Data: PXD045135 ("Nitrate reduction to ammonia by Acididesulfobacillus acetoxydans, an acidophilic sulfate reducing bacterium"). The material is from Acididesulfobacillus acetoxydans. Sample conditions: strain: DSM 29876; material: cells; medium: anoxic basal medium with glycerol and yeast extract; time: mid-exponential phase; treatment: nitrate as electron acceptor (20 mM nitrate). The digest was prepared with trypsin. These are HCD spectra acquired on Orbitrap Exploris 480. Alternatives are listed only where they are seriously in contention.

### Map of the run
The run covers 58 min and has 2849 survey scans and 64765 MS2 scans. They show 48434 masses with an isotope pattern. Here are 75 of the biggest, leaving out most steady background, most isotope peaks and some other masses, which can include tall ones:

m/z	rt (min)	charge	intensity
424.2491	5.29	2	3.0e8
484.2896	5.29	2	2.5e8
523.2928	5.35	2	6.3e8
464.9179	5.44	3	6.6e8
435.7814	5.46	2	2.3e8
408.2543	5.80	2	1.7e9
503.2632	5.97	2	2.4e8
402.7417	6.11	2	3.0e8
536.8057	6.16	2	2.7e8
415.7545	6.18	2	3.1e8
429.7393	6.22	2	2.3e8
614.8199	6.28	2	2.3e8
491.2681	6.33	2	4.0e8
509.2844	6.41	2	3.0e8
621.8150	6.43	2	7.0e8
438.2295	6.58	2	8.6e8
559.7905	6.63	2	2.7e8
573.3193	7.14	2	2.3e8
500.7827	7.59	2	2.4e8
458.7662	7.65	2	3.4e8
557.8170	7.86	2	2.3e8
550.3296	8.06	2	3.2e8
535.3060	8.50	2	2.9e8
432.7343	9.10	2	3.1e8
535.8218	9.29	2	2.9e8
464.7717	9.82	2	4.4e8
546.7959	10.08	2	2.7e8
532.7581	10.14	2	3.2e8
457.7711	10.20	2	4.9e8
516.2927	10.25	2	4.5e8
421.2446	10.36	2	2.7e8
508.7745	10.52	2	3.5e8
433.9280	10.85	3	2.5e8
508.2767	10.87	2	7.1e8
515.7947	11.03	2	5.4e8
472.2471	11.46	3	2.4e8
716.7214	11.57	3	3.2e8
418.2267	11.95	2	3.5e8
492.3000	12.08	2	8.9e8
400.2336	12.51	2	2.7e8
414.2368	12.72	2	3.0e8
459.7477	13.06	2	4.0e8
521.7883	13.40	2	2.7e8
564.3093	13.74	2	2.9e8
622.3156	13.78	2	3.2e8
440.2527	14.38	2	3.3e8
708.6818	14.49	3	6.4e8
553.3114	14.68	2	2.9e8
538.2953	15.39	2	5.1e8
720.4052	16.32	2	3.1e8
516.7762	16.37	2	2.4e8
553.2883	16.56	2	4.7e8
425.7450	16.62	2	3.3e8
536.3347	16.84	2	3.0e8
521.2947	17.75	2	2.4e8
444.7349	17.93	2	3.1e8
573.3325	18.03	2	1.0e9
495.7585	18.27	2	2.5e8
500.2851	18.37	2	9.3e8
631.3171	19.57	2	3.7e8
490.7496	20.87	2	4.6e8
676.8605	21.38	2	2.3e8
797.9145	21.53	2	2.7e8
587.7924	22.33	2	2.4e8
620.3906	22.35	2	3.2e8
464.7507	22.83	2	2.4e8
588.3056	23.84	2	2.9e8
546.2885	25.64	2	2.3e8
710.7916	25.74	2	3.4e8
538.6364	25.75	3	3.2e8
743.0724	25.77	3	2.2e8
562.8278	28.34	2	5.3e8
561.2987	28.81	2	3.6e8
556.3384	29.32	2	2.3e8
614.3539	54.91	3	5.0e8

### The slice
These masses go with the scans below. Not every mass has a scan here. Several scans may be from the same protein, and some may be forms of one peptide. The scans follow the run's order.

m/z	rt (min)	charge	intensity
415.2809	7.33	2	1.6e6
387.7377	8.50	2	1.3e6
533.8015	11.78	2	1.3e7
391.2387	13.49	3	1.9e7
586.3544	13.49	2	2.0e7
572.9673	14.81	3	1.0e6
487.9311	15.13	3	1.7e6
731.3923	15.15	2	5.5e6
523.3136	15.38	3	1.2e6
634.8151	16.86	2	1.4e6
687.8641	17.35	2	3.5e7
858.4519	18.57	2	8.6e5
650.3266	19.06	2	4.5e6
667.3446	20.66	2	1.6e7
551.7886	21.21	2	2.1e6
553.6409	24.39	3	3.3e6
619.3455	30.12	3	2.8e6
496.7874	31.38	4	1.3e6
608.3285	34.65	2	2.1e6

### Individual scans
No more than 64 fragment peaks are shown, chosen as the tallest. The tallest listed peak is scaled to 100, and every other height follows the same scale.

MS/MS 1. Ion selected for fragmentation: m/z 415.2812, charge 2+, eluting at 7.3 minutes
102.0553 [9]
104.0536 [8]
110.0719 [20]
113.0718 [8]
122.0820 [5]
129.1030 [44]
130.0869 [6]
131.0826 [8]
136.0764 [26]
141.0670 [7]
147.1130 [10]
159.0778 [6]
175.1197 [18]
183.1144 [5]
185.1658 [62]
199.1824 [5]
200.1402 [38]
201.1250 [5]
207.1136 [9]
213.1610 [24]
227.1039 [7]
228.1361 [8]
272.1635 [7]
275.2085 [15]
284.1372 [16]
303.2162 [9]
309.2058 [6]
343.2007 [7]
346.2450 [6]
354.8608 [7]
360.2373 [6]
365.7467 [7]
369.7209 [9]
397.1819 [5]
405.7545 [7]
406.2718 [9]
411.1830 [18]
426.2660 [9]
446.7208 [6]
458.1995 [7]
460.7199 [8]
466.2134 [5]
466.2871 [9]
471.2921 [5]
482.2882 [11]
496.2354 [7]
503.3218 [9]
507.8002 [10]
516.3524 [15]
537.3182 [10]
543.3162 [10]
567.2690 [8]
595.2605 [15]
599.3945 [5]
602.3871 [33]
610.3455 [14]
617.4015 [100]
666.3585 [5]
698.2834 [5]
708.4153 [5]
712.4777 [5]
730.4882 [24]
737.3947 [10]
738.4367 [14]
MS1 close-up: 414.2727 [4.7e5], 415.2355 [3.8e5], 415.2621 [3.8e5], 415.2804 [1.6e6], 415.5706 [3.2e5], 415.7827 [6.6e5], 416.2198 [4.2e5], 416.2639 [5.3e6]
Proposed peptides:
* VLTGLAKK (0.99)
Peak annotations: 617.4015 [y6] | 185.1658 [a2] | 129.1030 [y1-H2O] | 730.4882 [y7] | 213.1610 [b2] | 516.3524 [y5] | 275.2085 [y2] | 147.1130 [y1] | 406.2718 [parent-H2O^2] | 343.2007 [internal TGLA] | 365.7467 [y7^2] | 272.1635 [internal LTG] | 130.0869 [y1-NH3] | 309.2058 [y6^2] | 346.2450 [y3] | 712.4777 [y7-H2O] | 599.3945 [y6-H2O]

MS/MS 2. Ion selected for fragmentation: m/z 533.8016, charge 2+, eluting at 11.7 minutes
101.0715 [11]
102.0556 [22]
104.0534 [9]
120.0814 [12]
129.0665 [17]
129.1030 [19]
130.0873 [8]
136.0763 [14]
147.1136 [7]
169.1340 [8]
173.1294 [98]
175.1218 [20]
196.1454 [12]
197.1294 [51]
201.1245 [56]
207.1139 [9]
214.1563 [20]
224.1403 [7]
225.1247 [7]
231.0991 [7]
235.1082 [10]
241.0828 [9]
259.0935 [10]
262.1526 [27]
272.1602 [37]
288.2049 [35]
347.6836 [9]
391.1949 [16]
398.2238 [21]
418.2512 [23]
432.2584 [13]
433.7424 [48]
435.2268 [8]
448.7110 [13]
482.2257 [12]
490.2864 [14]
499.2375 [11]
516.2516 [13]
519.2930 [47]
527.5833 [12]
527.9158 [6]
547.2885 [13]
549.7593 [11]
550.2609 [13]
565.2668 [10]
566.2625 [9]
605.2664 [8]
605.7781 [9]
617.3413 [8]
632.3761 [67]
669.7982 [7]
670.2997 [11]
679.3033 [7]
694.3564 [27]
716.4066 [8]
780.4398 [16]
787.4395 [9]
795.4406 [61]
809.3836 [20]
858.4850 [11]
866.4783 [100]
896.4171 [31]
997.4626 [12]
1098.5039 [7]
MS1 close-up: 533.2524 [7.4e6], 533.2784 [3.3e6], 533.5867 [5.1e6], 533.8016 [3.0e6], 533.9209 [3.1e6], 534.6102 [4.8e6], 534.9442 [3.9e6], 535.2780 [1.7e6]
Proposed peptides:
* SLAYLKESR (0.99)
Peak annotations: 866.4783 [y7] | 173.1294 [a2] | 632.3761 [y5] | 795.4406 [y6] | 201.1245 [b2] | 433.7424 [y7^2] | 519.2930 [y4] | 272.1602 [b3] | 262.1526 [y2] | 102.0556 [immonium E] | 398.2238 [y6^2] | 175.1218 [y1] | 391.1949 [y3] | 136.0763 [immonium Y] | 490.2864 [y8^2] | 235.1082 [internal AY] | 207.1139 [internal AY-CO] | 787.4395 [b7-H2O] | 435.2268 [b4]
Another precursor seems to contribute: QIEETTSDFDREK (3+), giving 147.1136 [y1] | 432.2584 [y3] | 547.2885 [y4] | 694.3564 [y5] | 809.3836 [y6] | 896.4171 [y7] | 997.4626 [y8]

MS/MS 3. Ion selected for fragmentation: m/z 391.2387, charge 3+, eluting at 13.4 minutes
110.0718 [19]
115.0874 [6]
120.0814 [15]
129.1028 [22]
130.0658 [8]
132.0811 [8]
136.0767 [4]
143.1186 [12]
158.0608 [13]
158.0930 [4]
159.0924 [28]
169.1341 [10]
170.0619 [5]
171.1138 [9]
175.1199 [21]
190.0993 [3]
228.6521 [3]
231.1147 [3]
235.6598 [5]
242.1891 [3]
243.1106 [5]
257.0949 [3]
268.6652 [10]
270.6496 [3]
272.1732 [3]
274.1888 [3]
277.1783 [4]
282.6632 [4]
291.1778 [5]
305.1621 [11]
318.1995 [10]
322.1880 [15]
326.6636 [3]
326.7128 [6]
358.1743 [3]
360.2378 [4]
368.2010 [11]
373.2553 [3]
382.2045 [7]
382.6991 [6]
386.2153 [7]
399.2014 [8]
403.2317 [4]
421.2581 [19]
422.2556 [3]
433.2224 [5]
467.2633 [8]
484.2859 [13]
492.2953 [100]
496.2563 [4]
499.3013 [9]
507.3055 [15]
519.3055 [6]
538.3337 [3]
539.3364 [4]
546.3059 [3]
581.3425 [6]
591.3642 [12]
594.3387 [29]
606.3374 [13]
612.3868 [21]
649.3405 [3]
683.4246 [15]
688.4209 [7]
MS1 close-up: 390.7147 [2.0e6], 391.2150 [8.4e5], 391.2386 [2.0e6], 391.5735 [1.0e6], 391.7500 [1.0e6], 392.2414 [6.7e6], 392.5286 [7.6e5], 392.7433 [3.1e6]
Proposed peptides:
* LKNQPVAVFR (0.99)
Peak annotations: 492.2953 [y4] | 175.1199 [y1] | 421.2581 [y3] | 322.1880 [y2] | 120.0814 [immonium F] | 484.2859 [b4] | 591.3642 [y5] | 305.1621 [y2-NH3] | 499.3013 [b9^2] | 467.2633 [b4-NH3] | 688.4209 [y6] | 581.3425 [b5] | 291.1778 [b5^2] | 158.0930 [y1-NH3] | 282.6632 [b5-NH3^2] | 242.1891 [b2]

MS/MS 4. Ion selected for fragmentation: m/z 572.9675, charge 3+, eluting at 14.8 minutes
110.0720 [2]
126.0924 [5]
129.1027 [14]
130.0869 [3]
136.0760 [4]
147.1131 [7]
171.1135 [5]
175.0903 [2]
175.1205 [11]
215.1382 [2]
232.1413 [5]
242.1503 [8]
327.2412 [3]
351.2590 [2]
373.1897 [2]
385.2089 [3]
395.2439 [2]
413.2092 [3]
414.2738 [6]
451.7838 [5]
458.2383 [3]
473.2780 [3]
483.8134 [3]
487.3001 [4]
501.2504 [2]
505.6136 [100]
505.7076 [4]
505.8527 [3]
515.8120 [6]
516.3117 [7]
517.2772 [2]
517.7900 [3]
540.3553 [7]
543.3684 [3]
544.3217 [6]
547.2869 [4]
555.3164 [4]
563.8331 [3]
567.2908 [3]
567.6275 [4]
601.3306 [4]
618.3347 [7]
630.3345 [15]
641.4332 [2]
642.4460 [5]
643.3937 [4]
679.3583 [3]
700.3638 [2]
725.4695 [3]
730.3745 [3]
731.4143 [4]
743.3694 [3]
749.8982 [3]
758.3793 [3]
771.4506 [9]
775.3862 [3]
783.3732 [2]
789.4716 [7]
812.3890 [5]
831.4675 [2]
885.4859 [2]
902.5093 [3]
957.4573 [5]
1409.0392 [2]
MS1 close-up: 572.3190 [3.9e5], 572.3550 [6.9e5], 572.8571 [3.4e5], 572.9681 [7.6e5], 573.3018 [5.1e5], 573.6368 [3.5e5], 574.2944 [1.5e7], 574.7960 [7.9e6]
Proposed peptides:
* SDVRPEGALQFREGR (0.90)
Peak annotations: 505.6136 [y13^3] | 630.3345 [y11^2] | 175.1205 [y1] | 232.1413 [y2] | 812.3890 [b8] | 567.6275 [parent-NH3^3 13C] | 567.2908 [parent-NH3^3] | 458.2383 [b4] | 775.3862 [y6-NH3] | 743.3694 [b13^2] | 517.2772 [y4]

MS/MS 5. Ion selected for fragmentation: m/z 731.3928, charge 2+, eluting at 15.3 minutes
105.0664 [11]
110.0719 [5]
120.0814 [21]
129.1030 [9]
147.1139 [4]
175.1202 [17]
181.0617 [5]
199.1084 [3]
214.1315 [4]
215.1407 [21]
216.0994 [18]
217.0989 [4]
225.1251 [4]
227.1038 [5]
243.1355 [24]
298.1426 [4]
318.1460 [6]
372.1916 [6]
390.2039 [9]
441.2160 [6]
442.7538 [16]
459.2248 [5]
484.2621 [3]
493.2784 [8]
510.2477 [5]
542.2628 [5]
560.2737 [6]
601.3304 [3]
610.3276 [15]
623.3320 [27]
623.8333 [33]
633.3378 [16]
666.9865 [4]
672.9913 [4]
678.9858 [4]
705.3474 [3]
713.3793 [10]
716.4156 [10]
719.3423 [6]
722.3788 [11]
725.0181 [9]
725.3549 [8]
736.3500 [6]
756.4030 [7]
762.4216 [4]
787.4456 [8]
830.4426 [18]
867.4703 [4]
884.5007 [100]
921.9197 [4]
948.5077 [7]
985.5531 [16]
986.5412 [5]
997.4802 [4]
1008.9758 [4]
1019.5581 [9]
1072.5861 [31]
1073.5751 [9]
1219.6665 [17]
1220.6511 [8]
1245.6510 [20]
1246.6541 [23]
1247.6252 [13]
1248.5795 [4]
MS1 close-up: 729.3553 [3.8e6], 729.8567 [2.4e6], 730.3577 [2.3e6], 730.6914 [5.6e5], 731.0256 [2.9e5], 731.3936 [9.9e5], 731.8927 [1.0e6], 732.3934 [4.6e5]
Proposed peptides:
* ELFSTPAGQEVRK (0.99)
Peak annotations: 884.5007 [y8] | 1072.5861 [y10] | 243.1355 [b2] | 215.1407 [a2] | 120.0814 [immonium F] | 1219.6665 [y11] | 442.7538 [y8^2] | 985.5531 [y9] | 610.3276 [y11^2] | 722.3788 [parent-H2O^2] | 716.4156 [y6] | 129.1030 [y1-H2O] | 390.2039 [b3] | 493.2784 [y9^2] | 787.4456 [y7] | 560.2737 [b5-H2O] | 372.1916 [b3-H2O] | 459.2248 [b4-H2O] | 225.1251 [b2-H2O] | 867.4703 [y8-NH3] | 147.1139 [y1] | 199.1084 [internal TP] | 601.3304 [y11-H2O^2]

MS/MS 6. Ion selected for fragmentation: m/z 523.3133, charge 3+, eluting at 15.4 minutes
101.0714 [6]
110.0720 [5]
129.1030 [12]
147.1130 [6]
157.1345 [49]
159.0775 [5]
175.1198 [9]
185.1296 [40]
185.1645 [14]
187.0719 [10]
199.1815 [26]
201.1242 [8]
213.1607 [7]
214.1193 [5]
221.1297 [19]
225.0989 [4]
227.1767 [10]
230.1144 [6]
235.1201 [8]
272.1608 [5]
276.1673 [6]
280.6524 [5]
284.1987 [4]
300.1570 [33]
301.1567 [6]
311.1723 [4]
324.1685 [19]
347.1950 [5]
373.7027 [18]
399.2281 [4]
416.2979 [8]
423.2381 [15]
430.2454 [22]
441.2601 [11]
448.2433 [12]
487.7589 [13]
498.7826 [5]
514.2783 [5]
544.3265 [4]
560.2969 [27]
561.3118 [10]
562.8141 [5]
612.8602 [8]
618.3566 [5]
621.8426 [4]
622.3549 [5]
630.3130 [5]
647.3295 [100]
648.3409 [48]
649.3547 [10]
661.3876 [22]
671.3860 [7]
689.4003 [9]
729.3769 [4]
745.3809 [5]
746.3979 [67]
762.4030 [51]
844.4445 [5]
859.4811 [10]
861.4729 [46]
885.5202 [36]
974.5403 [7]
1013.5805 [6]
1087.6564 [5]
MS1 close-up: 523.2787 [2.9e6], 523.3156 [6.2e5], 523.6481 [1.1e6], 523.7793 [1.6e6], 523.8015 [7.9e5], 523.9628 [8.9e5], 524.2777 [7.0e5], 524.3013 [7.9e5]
Proposed peptides:
* LIVTQQPVASDIRK (0.90)
Peak annotations: 885.5202 [y8] | 199.1815 [a2] | 129.1030 [y1-H2O] | 227.1767 [b2] | 689.4003 [y6] | 416.2979 [y3] | 671.3860 [y12^2] | 101.0714 [immonium Q] | 1013.5805 [y9] | 147.1130 [y1] | 562.8141 [y10-NH3^2] | 498.7826 [y9-NH3^2] | 618.3566 [y5] | 621.8426 [y11^2]
Another precursor seems to contribute: ADIVSHFTR (2+), giving 175.1198 [y1] | 187.0719 [b2] | 276.1673 [y2] | 300.1570 [b3] | 399.2281 [b4] | 423.2381 [y3] | 560.2969 [y4] | 647.3295 [y5] | 746.3979 [y6] | 859.4811 [y7]

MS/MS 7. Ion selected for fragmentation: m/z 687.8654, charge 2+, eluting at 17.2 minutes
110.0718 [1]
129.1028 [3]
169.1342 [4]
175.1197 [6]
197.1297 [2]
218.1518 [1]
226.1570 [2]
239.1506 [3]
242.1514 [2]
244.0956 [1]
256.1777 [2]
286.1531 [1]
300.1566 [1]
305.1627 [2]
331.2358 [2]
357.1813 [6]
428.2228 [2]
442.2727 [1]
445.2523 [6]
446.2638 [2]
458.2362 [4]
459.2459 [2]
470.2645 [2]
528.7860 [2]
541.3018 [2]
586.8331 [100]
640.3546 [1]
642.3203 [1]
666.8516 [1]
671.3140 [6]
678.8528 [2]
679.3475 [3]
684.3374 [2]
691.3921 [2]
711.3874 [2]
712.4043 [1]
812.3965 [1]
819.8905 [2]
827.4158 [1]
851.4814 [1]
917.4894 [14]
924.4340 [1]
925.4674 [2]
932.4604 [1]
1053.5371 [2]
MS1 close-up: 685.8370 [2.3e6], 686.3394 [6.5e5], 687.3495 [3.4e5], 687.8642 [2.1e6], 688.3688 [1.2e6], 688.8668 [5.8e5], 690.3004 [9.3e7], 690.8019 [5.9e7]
Compared with scan 4, the neutral mass is about 342.16 Da lighter. Shared peaks include that scan's b4, b8 and y1. Moved by the same mass, divided by the ion's charge: scan 4's y11^2 to 459.2459 (y8^2 here).
Proposed peptides:
* SDVRPEGALQFR (0.99)
Peak annotations: 586.8331 [y10^2] | 917.4894 [y8] | 175.1197 [y1] | 458.2362 [b4] | 679.3475 [parent-NH3^2] | 1053.5371 [b10] | 691.3921 [y6] | 925.4674 [b9] | 459.2459 [y8^2] | 242.1514 [internal LQ] | 305.1627 [y2-NH3] | 256.1777 [internal VR] | 678.8528 [parent-H2O^2] | 528.7860 [y9-NH3^2] | 684.3374 [b6] | 812.3965 [b8]

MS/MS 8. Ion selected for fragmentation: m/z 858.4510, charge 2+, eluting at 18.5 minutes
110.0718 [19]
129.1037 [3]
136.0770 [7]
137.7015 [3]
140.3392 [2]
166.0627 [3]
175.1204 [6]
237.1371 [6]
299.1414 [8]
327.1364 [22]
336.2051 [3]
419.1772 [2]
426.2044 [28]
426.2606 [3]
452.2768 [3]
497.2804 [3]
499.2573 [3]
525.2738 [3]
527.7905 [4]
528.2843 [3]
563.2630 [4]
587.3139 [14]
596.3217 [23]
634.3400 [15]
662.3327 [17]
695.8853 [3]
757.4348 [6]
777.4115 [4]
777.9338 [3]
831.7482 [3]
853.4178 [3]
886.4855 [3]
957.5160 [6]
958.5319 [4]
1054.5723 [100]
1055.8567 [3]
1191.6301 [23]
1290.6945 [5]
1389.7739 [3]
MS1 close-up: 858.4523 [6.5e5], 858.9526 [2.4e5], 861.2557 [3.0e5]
Proposed peptides:
* YYVVHPAEAQQALAR (0.99)
Peak annotations: 1054.5723 [y10] | 426.2044 [b3] | 596.3217 [y11^2] | 1191.6301 [y11] | 327.1364 [b2] | 110.0718 [immonium H] | 662.3327 [b5] | 634.3400 [a5] | 587.3139 [y11-H2O^2] | 299.1414 [a2] | 136.0770 [immonium Y] | 175.1204 [y1] | 237.1371 [internal VH] | 757.4348 [y7] | 957.5160 [y9] | 1290.6945 [y12] | 527.7905 [y10^2] | 525.2738 [b4] | 1389.7739 [y13] | 886.4855 [y8] | 497.2804 [a4] | 336.2051 [internal VVH]

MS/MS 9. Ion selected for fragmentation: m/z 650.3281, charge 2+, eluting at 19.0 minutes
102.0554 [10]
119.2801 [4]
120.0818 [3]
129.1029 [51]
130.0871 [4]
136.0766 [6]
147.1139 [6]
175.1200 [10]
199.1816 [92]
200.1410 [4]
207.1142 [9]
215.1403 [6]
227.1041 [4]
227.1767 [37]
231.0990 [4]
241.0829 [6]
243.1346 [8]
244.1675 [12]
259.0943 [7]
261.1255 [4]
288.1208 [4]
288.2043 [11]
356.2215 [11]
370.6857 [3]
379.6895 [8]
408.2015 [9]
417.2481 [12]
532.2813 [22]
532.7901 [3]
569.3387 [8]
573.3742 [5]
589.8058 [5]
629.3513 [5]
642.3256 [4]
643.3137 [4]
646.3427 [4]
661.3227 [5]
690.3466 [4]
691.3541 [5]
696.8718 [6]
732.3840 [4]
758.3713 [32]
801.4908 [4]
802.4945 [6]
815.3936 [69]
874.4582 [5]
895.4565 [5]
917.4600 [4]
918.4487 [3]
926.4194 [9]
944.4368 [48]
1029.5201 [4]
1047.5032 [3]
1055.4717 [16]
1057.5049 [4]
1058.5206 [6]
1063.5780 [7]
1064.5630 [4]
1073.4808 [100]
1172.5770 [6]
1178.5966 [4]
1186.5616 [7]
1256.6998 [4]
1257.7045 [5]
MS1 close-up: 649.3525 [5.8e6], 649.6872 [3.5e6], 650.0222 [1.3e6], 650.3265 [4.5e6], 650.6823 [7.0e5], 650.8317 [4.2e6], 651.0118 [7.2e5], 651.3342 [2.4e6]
Proposed peptides:
* LIEEGPEDELR (0.99)
Peak annotations: 1073.4808 [y9] | 199.1816 [a2] | 815.3936 [y7] | 944.4368 [y8] | 227.1767 [b2] | 758.3713 [y6] | 532.2813 [y4] | 1055.4717 [y9-H2O] | 417.2481 [y3] | 288.2043 [y2] | 356.2215 [b3] | 102.0554 [immonium E] | 175.1200 [y1] | 926.4194 [y8-H2O] | 408.2015 [y7^2] | 379.6895 [y6^2] | 243.1346 [internal IE] | 259.0943 [internal EE] | 1186.5616 [y10] | 241.0829 [internal EE-H2O] | 215.1403 [internal IE-CO] | 661.3227 [y5] | 231.0990 [internal EE-CO] | 227.1041 [internal PE] | 643.3137 [y5-H2O] | 370.6857 [y6-H2O^2]

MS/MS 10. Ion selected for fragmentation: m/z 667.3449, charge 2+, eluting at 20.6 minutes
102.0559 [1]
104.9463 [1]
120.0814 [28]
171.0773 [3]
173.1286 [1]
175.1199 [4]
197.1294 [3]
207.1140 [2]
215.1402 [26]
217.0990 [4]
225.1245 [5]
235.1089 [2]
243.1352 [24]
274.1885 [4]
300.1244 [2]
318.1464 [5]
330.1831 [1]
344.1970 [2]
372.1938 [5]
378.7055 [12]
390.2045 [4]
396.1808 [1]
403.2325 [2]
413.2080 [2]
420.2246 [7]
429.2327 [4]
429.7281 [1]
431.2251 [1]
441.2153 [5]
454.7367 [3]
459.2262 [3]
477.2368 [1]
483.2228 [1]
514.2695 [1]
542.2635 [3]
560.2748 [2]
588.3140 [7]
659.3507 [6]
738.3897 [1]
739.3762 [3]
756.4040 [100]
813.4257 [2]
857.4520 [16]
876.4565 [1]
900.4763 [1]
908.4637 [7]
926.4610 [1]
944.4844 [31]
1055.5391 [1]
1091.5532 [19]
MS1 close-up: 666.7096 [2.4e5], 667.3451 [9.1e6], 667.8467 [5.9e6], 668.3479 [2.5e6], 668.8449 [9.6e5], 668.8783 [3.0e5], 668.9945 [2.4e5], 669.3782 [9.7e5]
Against scan 5, the neutral mass is about 128.10 Da lighter. Recurring here: that scan's b2 and b3. Shifted by that mass, divided by the ion's charge: that scan's y6 to 588.3140 (y5 here), y7 to 659.3507 (y6 here), y8 to 756.4040 (y7 here), y8^2 to 378.7055 (y7^2 here), y9 to 857.4520 (y8 here).
Proposed peptides:
* ELFSTPAGQEVR (0.99)
Peak annotations: 756.4040 [y7] | 944.4844 [y9] | 120.0814 [immonium F] | 215.1402 [a2] | 243.1352 [b2] | 1091.5532 [y10] | 857.4520 [y8] | 378.7055 [y7^2] | 588.3140 [y5] | 420.2246 [y8-H2O^2] | 659.3507 [y6] | 372.1938 [b3-H2O] | 225.1245 [b2-H2O] | 274.1885 [y2] | 390.2045 [b3] | 429.2327 [y8^2] | 217.0990 [internal FS-H2O] | 175.1199 [y1] | 459.2262 [b4-H2O] | 739.3762 [y7-NH3] | 235.1089 [internal FS] | 560.2748 [b5-H2O] | 207.1140 [internal FS-CO] | 403.2325 [y3] | 738.3897 [y7-H2O] | 102.0559 [a1] | 477.2368 [b4] | 330.1831 [y6^2] | 514.2695 [y4-NH3] | 483.2228 [internal PAGQE]

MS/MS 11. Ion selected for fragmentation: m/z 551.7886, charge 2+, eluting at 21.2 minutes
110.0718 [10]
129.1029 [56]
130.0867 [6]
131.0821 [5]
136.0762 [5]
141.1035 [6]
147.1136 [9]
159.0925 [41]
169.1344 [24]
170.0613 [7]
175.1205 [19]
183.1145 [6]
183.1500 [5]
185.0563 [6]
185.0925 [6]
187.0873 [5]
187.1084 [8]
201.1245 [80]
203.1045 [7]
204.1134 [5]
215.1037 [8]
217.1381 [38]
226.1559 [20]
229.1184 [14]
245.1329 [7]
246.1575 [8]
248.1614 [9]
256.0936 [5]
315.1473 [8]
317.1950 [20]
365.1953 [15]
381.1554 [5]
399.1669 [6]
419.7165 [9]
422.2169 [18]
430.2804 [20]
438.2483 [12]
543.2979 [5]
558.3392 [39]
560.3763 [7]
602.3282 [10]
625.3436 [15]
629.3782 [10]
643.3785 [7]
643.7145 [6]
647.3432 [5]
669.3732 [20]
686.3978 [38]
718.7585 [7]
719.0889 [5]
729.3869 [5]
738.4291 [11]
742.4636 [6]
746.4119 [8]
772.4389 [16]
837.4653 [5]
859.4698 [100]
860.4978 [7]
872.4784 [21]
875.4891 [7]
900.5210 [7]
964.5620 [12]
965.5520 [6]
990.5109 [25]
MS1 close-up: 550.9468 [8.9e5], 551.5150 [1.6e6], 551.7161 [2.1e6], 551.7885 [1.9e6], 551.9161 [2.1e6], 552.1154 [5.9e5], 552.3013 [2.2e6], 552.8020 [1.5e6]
Proposed peptides:
* ETWQQIAAR (0.99)
Peak annotations: 159.0925 [immonium W] | 558.3392 [y5] | 686.3978 [y6] | 872.4784 [y7] | 430.2804 [y4] | 317.1950 [y3] | 669.3732 [y6-NH3] | 175.1205 [y1] | 246.1575 [y2] | 203.1045 [a2] | 399.1669 [b3-H2O]
Another precursor seems to contribute: IMSGLNIAER (2+), giving 245.1329 [b2] | 602.3282 [y5] | 772.4389 [y7] | 859.4698 [y8] | 990.5109 [y9]

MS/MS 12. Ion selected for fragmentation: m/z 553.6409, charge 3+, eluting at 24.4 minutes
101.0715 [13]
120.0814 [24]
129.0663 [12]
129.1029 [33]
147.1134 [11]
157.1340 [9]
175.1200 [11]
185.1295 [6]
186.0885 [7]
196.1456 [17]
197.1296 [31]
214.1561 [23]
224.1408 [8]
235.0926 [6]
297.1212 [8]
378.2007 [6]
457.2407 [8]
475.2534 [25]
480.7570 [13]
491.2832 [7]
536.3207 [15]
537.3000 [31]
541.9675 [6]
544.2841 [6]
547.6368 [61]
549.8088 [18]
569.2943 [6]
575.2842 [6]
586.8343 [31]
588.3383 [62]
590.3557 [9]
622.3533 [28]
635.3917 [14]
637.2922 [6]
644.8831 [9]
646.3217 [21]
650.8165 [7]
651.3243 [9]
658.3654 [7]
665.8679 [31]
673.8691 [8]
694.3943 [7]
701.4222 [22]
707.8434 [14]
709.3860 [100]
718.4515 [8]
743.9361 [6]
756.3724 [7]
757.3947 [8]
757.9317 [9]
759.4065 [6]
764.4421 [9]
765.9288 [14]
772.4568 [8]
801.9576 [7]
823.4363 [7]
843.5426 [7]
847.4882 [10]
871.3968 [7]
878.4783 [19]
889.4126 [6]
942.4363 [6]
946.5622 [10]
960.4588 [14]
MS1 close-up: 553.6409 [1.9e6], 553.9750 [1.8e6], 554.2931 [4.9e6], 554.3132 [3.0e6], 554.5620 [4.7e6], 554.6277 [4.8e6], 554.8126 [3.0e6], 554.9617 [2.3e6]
Proposed peptides:
* QLSSAVLWEQSVRR (0.99)
Peak annotations: 709.3860 [y12^2] | 547.6368 [parent-H2O^3] | 586.8343 [y9^2] | 537.3000 [y8^2] | 665.8679 [y11^2] | 622.3533 [y10^2] | 214.1561 [a2] | 765.9288 [y13^2] | 480.7570 [y7^2] | 101.0715 [a1] | 175.1200 [y1] | 224.1408 [b2-H2O] | 757.3947 [y6-NH3] | 569.2943 [b6-NH3]
Another precursor seems to contribute: QIANNAGKEGSVVVEKVLSSGK (4+), giving 147.1134 [y1] | 378.2007 [y4] | 491.2832 [y5] | 590.3557 [y6] | 718.4515 [y7] | 847.4882 [y8] | 946.5622 [y9]

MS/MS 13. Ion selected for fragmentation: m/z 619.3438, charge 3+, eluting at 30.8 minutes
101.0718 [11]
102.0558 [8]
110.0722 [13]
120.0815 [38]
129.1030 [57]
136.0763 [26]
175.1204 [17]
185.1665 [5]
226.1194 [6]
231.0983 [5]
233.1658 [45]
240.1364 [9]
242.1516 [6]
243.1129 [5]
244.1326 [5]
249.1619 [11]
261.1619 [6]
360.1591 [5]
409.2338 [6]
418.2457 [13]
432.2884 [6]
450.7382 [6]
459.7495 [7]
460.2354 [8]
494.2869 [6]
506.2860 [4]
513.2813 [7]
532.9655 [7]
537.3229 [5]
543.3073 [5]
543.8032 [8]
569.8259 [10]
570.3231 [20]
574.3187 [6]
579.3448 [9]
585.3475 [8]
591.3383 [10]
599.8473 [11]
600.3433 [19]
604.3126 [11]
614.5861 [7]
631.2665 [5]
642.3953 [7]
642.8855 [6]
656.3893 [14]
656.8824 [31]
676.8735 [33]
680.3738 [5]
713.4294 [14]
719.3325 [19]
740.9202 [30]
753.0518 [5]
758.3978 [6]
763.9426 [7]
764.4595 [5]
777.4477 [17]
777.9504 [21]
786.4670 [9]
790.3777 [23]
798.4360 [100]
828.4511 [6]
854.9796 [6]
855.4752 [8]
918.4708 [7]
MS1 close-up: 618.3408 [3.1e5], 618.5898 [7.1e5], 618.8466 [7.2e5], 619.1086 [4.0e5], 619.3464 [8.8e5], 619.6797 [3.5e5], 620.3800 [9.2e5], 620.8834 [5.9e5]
Proposed peptides:
* FIDKDVLSFSIPYRR (0.99)
Peak annotations: 798.4360 [y13^2] | 233.1658 [a2] | 120.0815 [immonium F] | 676.8735 [y11^2] | 740.9202 [y12^2] | 136.0763 [immonium Y] | 570.3231 [y14^3] | 175.1204 [y1] | 569.8259 [y9^2] | 591.3383 [y4] | 855.4752 [y14^2 13C] | 513.2813 [y8^2] | 459.7495 [b8^2] | 574.3187 [y4-NH3] | 854.9796 [y14^2] | 494.2869 [y3] | 261.1619 [b2] | 244.1326 [b4-NH3^2]
Another precursor seems to contribute: RYDVQRVPALILEKADADSGVR (4+), giving 418.2457 [y4] | 604.3126 [y6] | 719.3325 [y7] | 790.3777 [y8] | 918.4708 [y9]

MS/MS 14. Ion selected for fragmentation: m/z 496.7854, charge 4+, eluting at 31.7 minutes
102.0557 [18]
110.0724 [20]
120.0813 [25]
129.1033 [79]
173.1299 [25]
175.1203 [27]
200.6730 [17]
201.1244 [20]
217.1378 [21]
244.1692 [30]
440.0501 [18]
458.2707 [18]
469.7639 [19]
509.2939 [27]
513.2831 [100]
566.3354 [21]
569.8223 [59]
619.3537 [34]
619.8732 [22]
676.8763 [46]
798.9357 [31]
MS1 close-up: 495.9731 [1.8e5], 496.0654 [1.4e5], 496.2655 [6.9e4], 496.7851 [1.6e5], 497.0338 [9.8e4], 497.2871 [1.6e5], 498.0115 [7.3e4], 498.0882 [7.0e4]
Relative to scan 13, the neutral mass is about 128.10 Da heavier. The peaks in common include that scan's y1, y8^2, y9^2 and y11^2.
Proposed peptides:
* KFIDKDVLSFSIPYRR (0.90)
Peak annotations: 513.2831 [y8^2] | 569.8223 [y9^2] | 676.8763 [y11^2] | 619.3537 [y10^2] | 175.1203 [y1] | 120.0813 [immonium F] | 173.1299 [internal LS-CO] | 201.1244 [internal LS] | 469.7639 [y7^2]

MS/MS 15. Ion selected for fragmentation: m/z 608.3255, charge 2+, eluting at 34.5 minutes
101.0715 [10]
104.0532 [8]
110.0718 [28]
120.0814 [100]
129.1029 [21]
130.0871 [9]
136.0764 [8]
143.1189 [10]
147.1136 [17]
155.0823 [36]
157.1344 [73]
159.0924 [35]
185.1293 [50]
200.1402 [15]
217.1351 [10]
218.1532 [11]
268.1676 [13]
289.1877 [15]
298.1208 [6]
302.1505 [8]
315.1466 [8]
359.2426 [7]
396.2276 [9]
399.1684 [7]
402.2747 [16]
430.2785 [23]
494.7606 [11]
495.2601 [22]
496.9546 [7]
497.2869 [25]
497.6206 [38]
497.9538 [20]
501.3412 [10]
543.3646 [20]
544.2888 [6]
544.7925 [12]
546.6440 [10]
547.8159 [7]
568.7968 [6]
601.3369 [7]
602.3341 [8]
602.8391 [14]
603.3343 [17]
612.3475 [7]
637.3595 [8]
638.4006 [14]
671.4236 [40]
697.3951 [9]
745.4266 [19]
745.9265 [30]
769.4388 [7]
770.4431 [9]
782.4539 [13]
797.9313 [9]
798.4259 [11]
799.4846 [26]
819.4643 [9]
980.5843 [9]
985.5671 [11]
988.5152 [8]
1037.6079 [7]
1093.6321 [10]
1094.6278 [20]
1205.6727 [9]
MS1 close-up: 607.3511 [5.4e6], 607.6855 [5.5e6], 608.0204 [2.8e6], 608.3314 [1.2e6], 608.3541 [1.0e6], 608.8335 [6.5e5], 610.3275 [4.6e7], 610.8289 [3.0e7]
Relative to scan 11, the neutral mass is about 113.07 Da heavier. Moved by the same mass: that scan's y3 to 430.2785 (y4 here), y4 to 543.3646 (y5 here), y5 to 671.4236 (y6 here), y6 to 799.4846 (y7 here), y7 to 985.5671 (y8 here).
Proposed peptides:
* ETWQQIAARI (0.90)
Peak annotations: 671.4236 [y6] | 159.0924 [immonium W] | 799.4846 [y7] | 430.2785 [y4] | 543.3646 [y5] | 782.4539 [y7-NH3] | 985.5671 [y8] | 101.0715 [immonium Q] | 359.2426 [y3] | 399.1684 [b3-H2O]
Another precursor seems to contribute: AIFPGIQGGPLMHVIAAK (3+), giving 147.1136 [y1] | 185.1293 [b2] | 218.1532 [y2] | 289.1877 [y3] | 402.2747 [y4] | 501.3412 [y5] | 638.4006 [y6] | 769.4388 [y7] | 1093.6321 [y11]

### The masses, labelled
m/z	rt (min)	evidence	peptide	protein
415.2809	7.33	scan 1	VLTGLAKK	Malonyl CoA-acyl carrier protein transacylase (A0A8S0W501)
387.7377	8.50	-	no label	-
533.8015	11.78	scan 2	SLAYLKESR	Malonyl CoA-acyl carrier protein transacylase (A0A8S0W501)
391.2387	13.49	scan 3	LKNQPVAVFR	Uncharacterized ArCR, COG2043 (A0A8S0X3M8)
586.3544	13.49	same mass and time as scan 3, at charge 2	LKNQPVAVFR	Uncharacterized ArCR, COG2043 (A0A8S0X3M8)
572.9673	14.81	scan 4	SDVRPEGALQFREGR	Uncharacterized ArCR, COG2043 (A0A8S0X3M8)
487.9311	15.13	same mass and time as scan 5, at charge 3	ELFSTPAGQEVRK	Malonyl CoA-acyl carrier protein transacylase (A0A8S0W501)
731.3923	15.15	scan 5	ELFSTPAGQEVRK	Malonyl CoA-acyl carrier protein transacylase (A0A8S0W501)
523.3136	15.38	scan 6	LIVTQQPVASDIRK	Phosphate-specific transport system accessory protein PhoU (A0A8S0WM61)
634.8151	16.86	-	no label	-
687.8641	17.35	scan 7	SDVRPEGALQFR	Uncharacterized ArCR, COG2043 (A0A8S0X3M8)
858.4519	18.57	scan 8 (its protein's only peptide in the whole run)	YYVVHPAEAQQALAR	RNA methyltransferase domain protein (A0A8S0W9M3) (rests on one peptide)
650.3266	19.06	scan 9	LIEEGPEDELR	Malonyl CoA-acyl carrier protein transacylase (A0A8S0W501)
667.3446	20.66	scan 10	ELFSTPAGQEVR	Malonyl CoA-acyl carrier protein transacylase (A0A8S0W501)
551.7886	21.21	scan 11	ETWQQIAAR	Uncharacterized ArCR, COG2043 (A0A8S0X3M8)
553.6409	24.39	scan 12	QLSSAVLWEQSVRR	Malonyl CoA-acyl carrier protein transacylase (A0A8S0W501)
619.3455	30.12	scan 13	FIDKDVLSFSIPYRR	Uncharacterized ArCR, COG2043 (A0A8S0X3M8)
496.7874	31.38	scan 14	KFIDKDVLSFSIPYRR	Uncharacterized ArCR, COG2043 (A0A8S0X3M8)
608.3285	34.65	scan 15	ETWQQIAARI	Uncharacterized ArCR, COG2043 (A0A8S0X3M8)

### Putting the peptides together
- Scans 1, 2, 5, 9, 10 and 12: 6 peptides of Malonyl CoA-acyl carrier protein transacylase (DEACI_0863, A0A8S0W501). These scans cover residues 21-33, 46-56, 248-261, 278-285 and 304-312 of its 312 residues.
- Scans 3, 4, 7, 11, 13, 14 and 15: 7 peptides of Uncharacterized ArCR, COG2043 (DEACI_0882, A0A8S0X3M8). These scans cover residues 11-35, 198-213 and 229-238 of its 238 residues.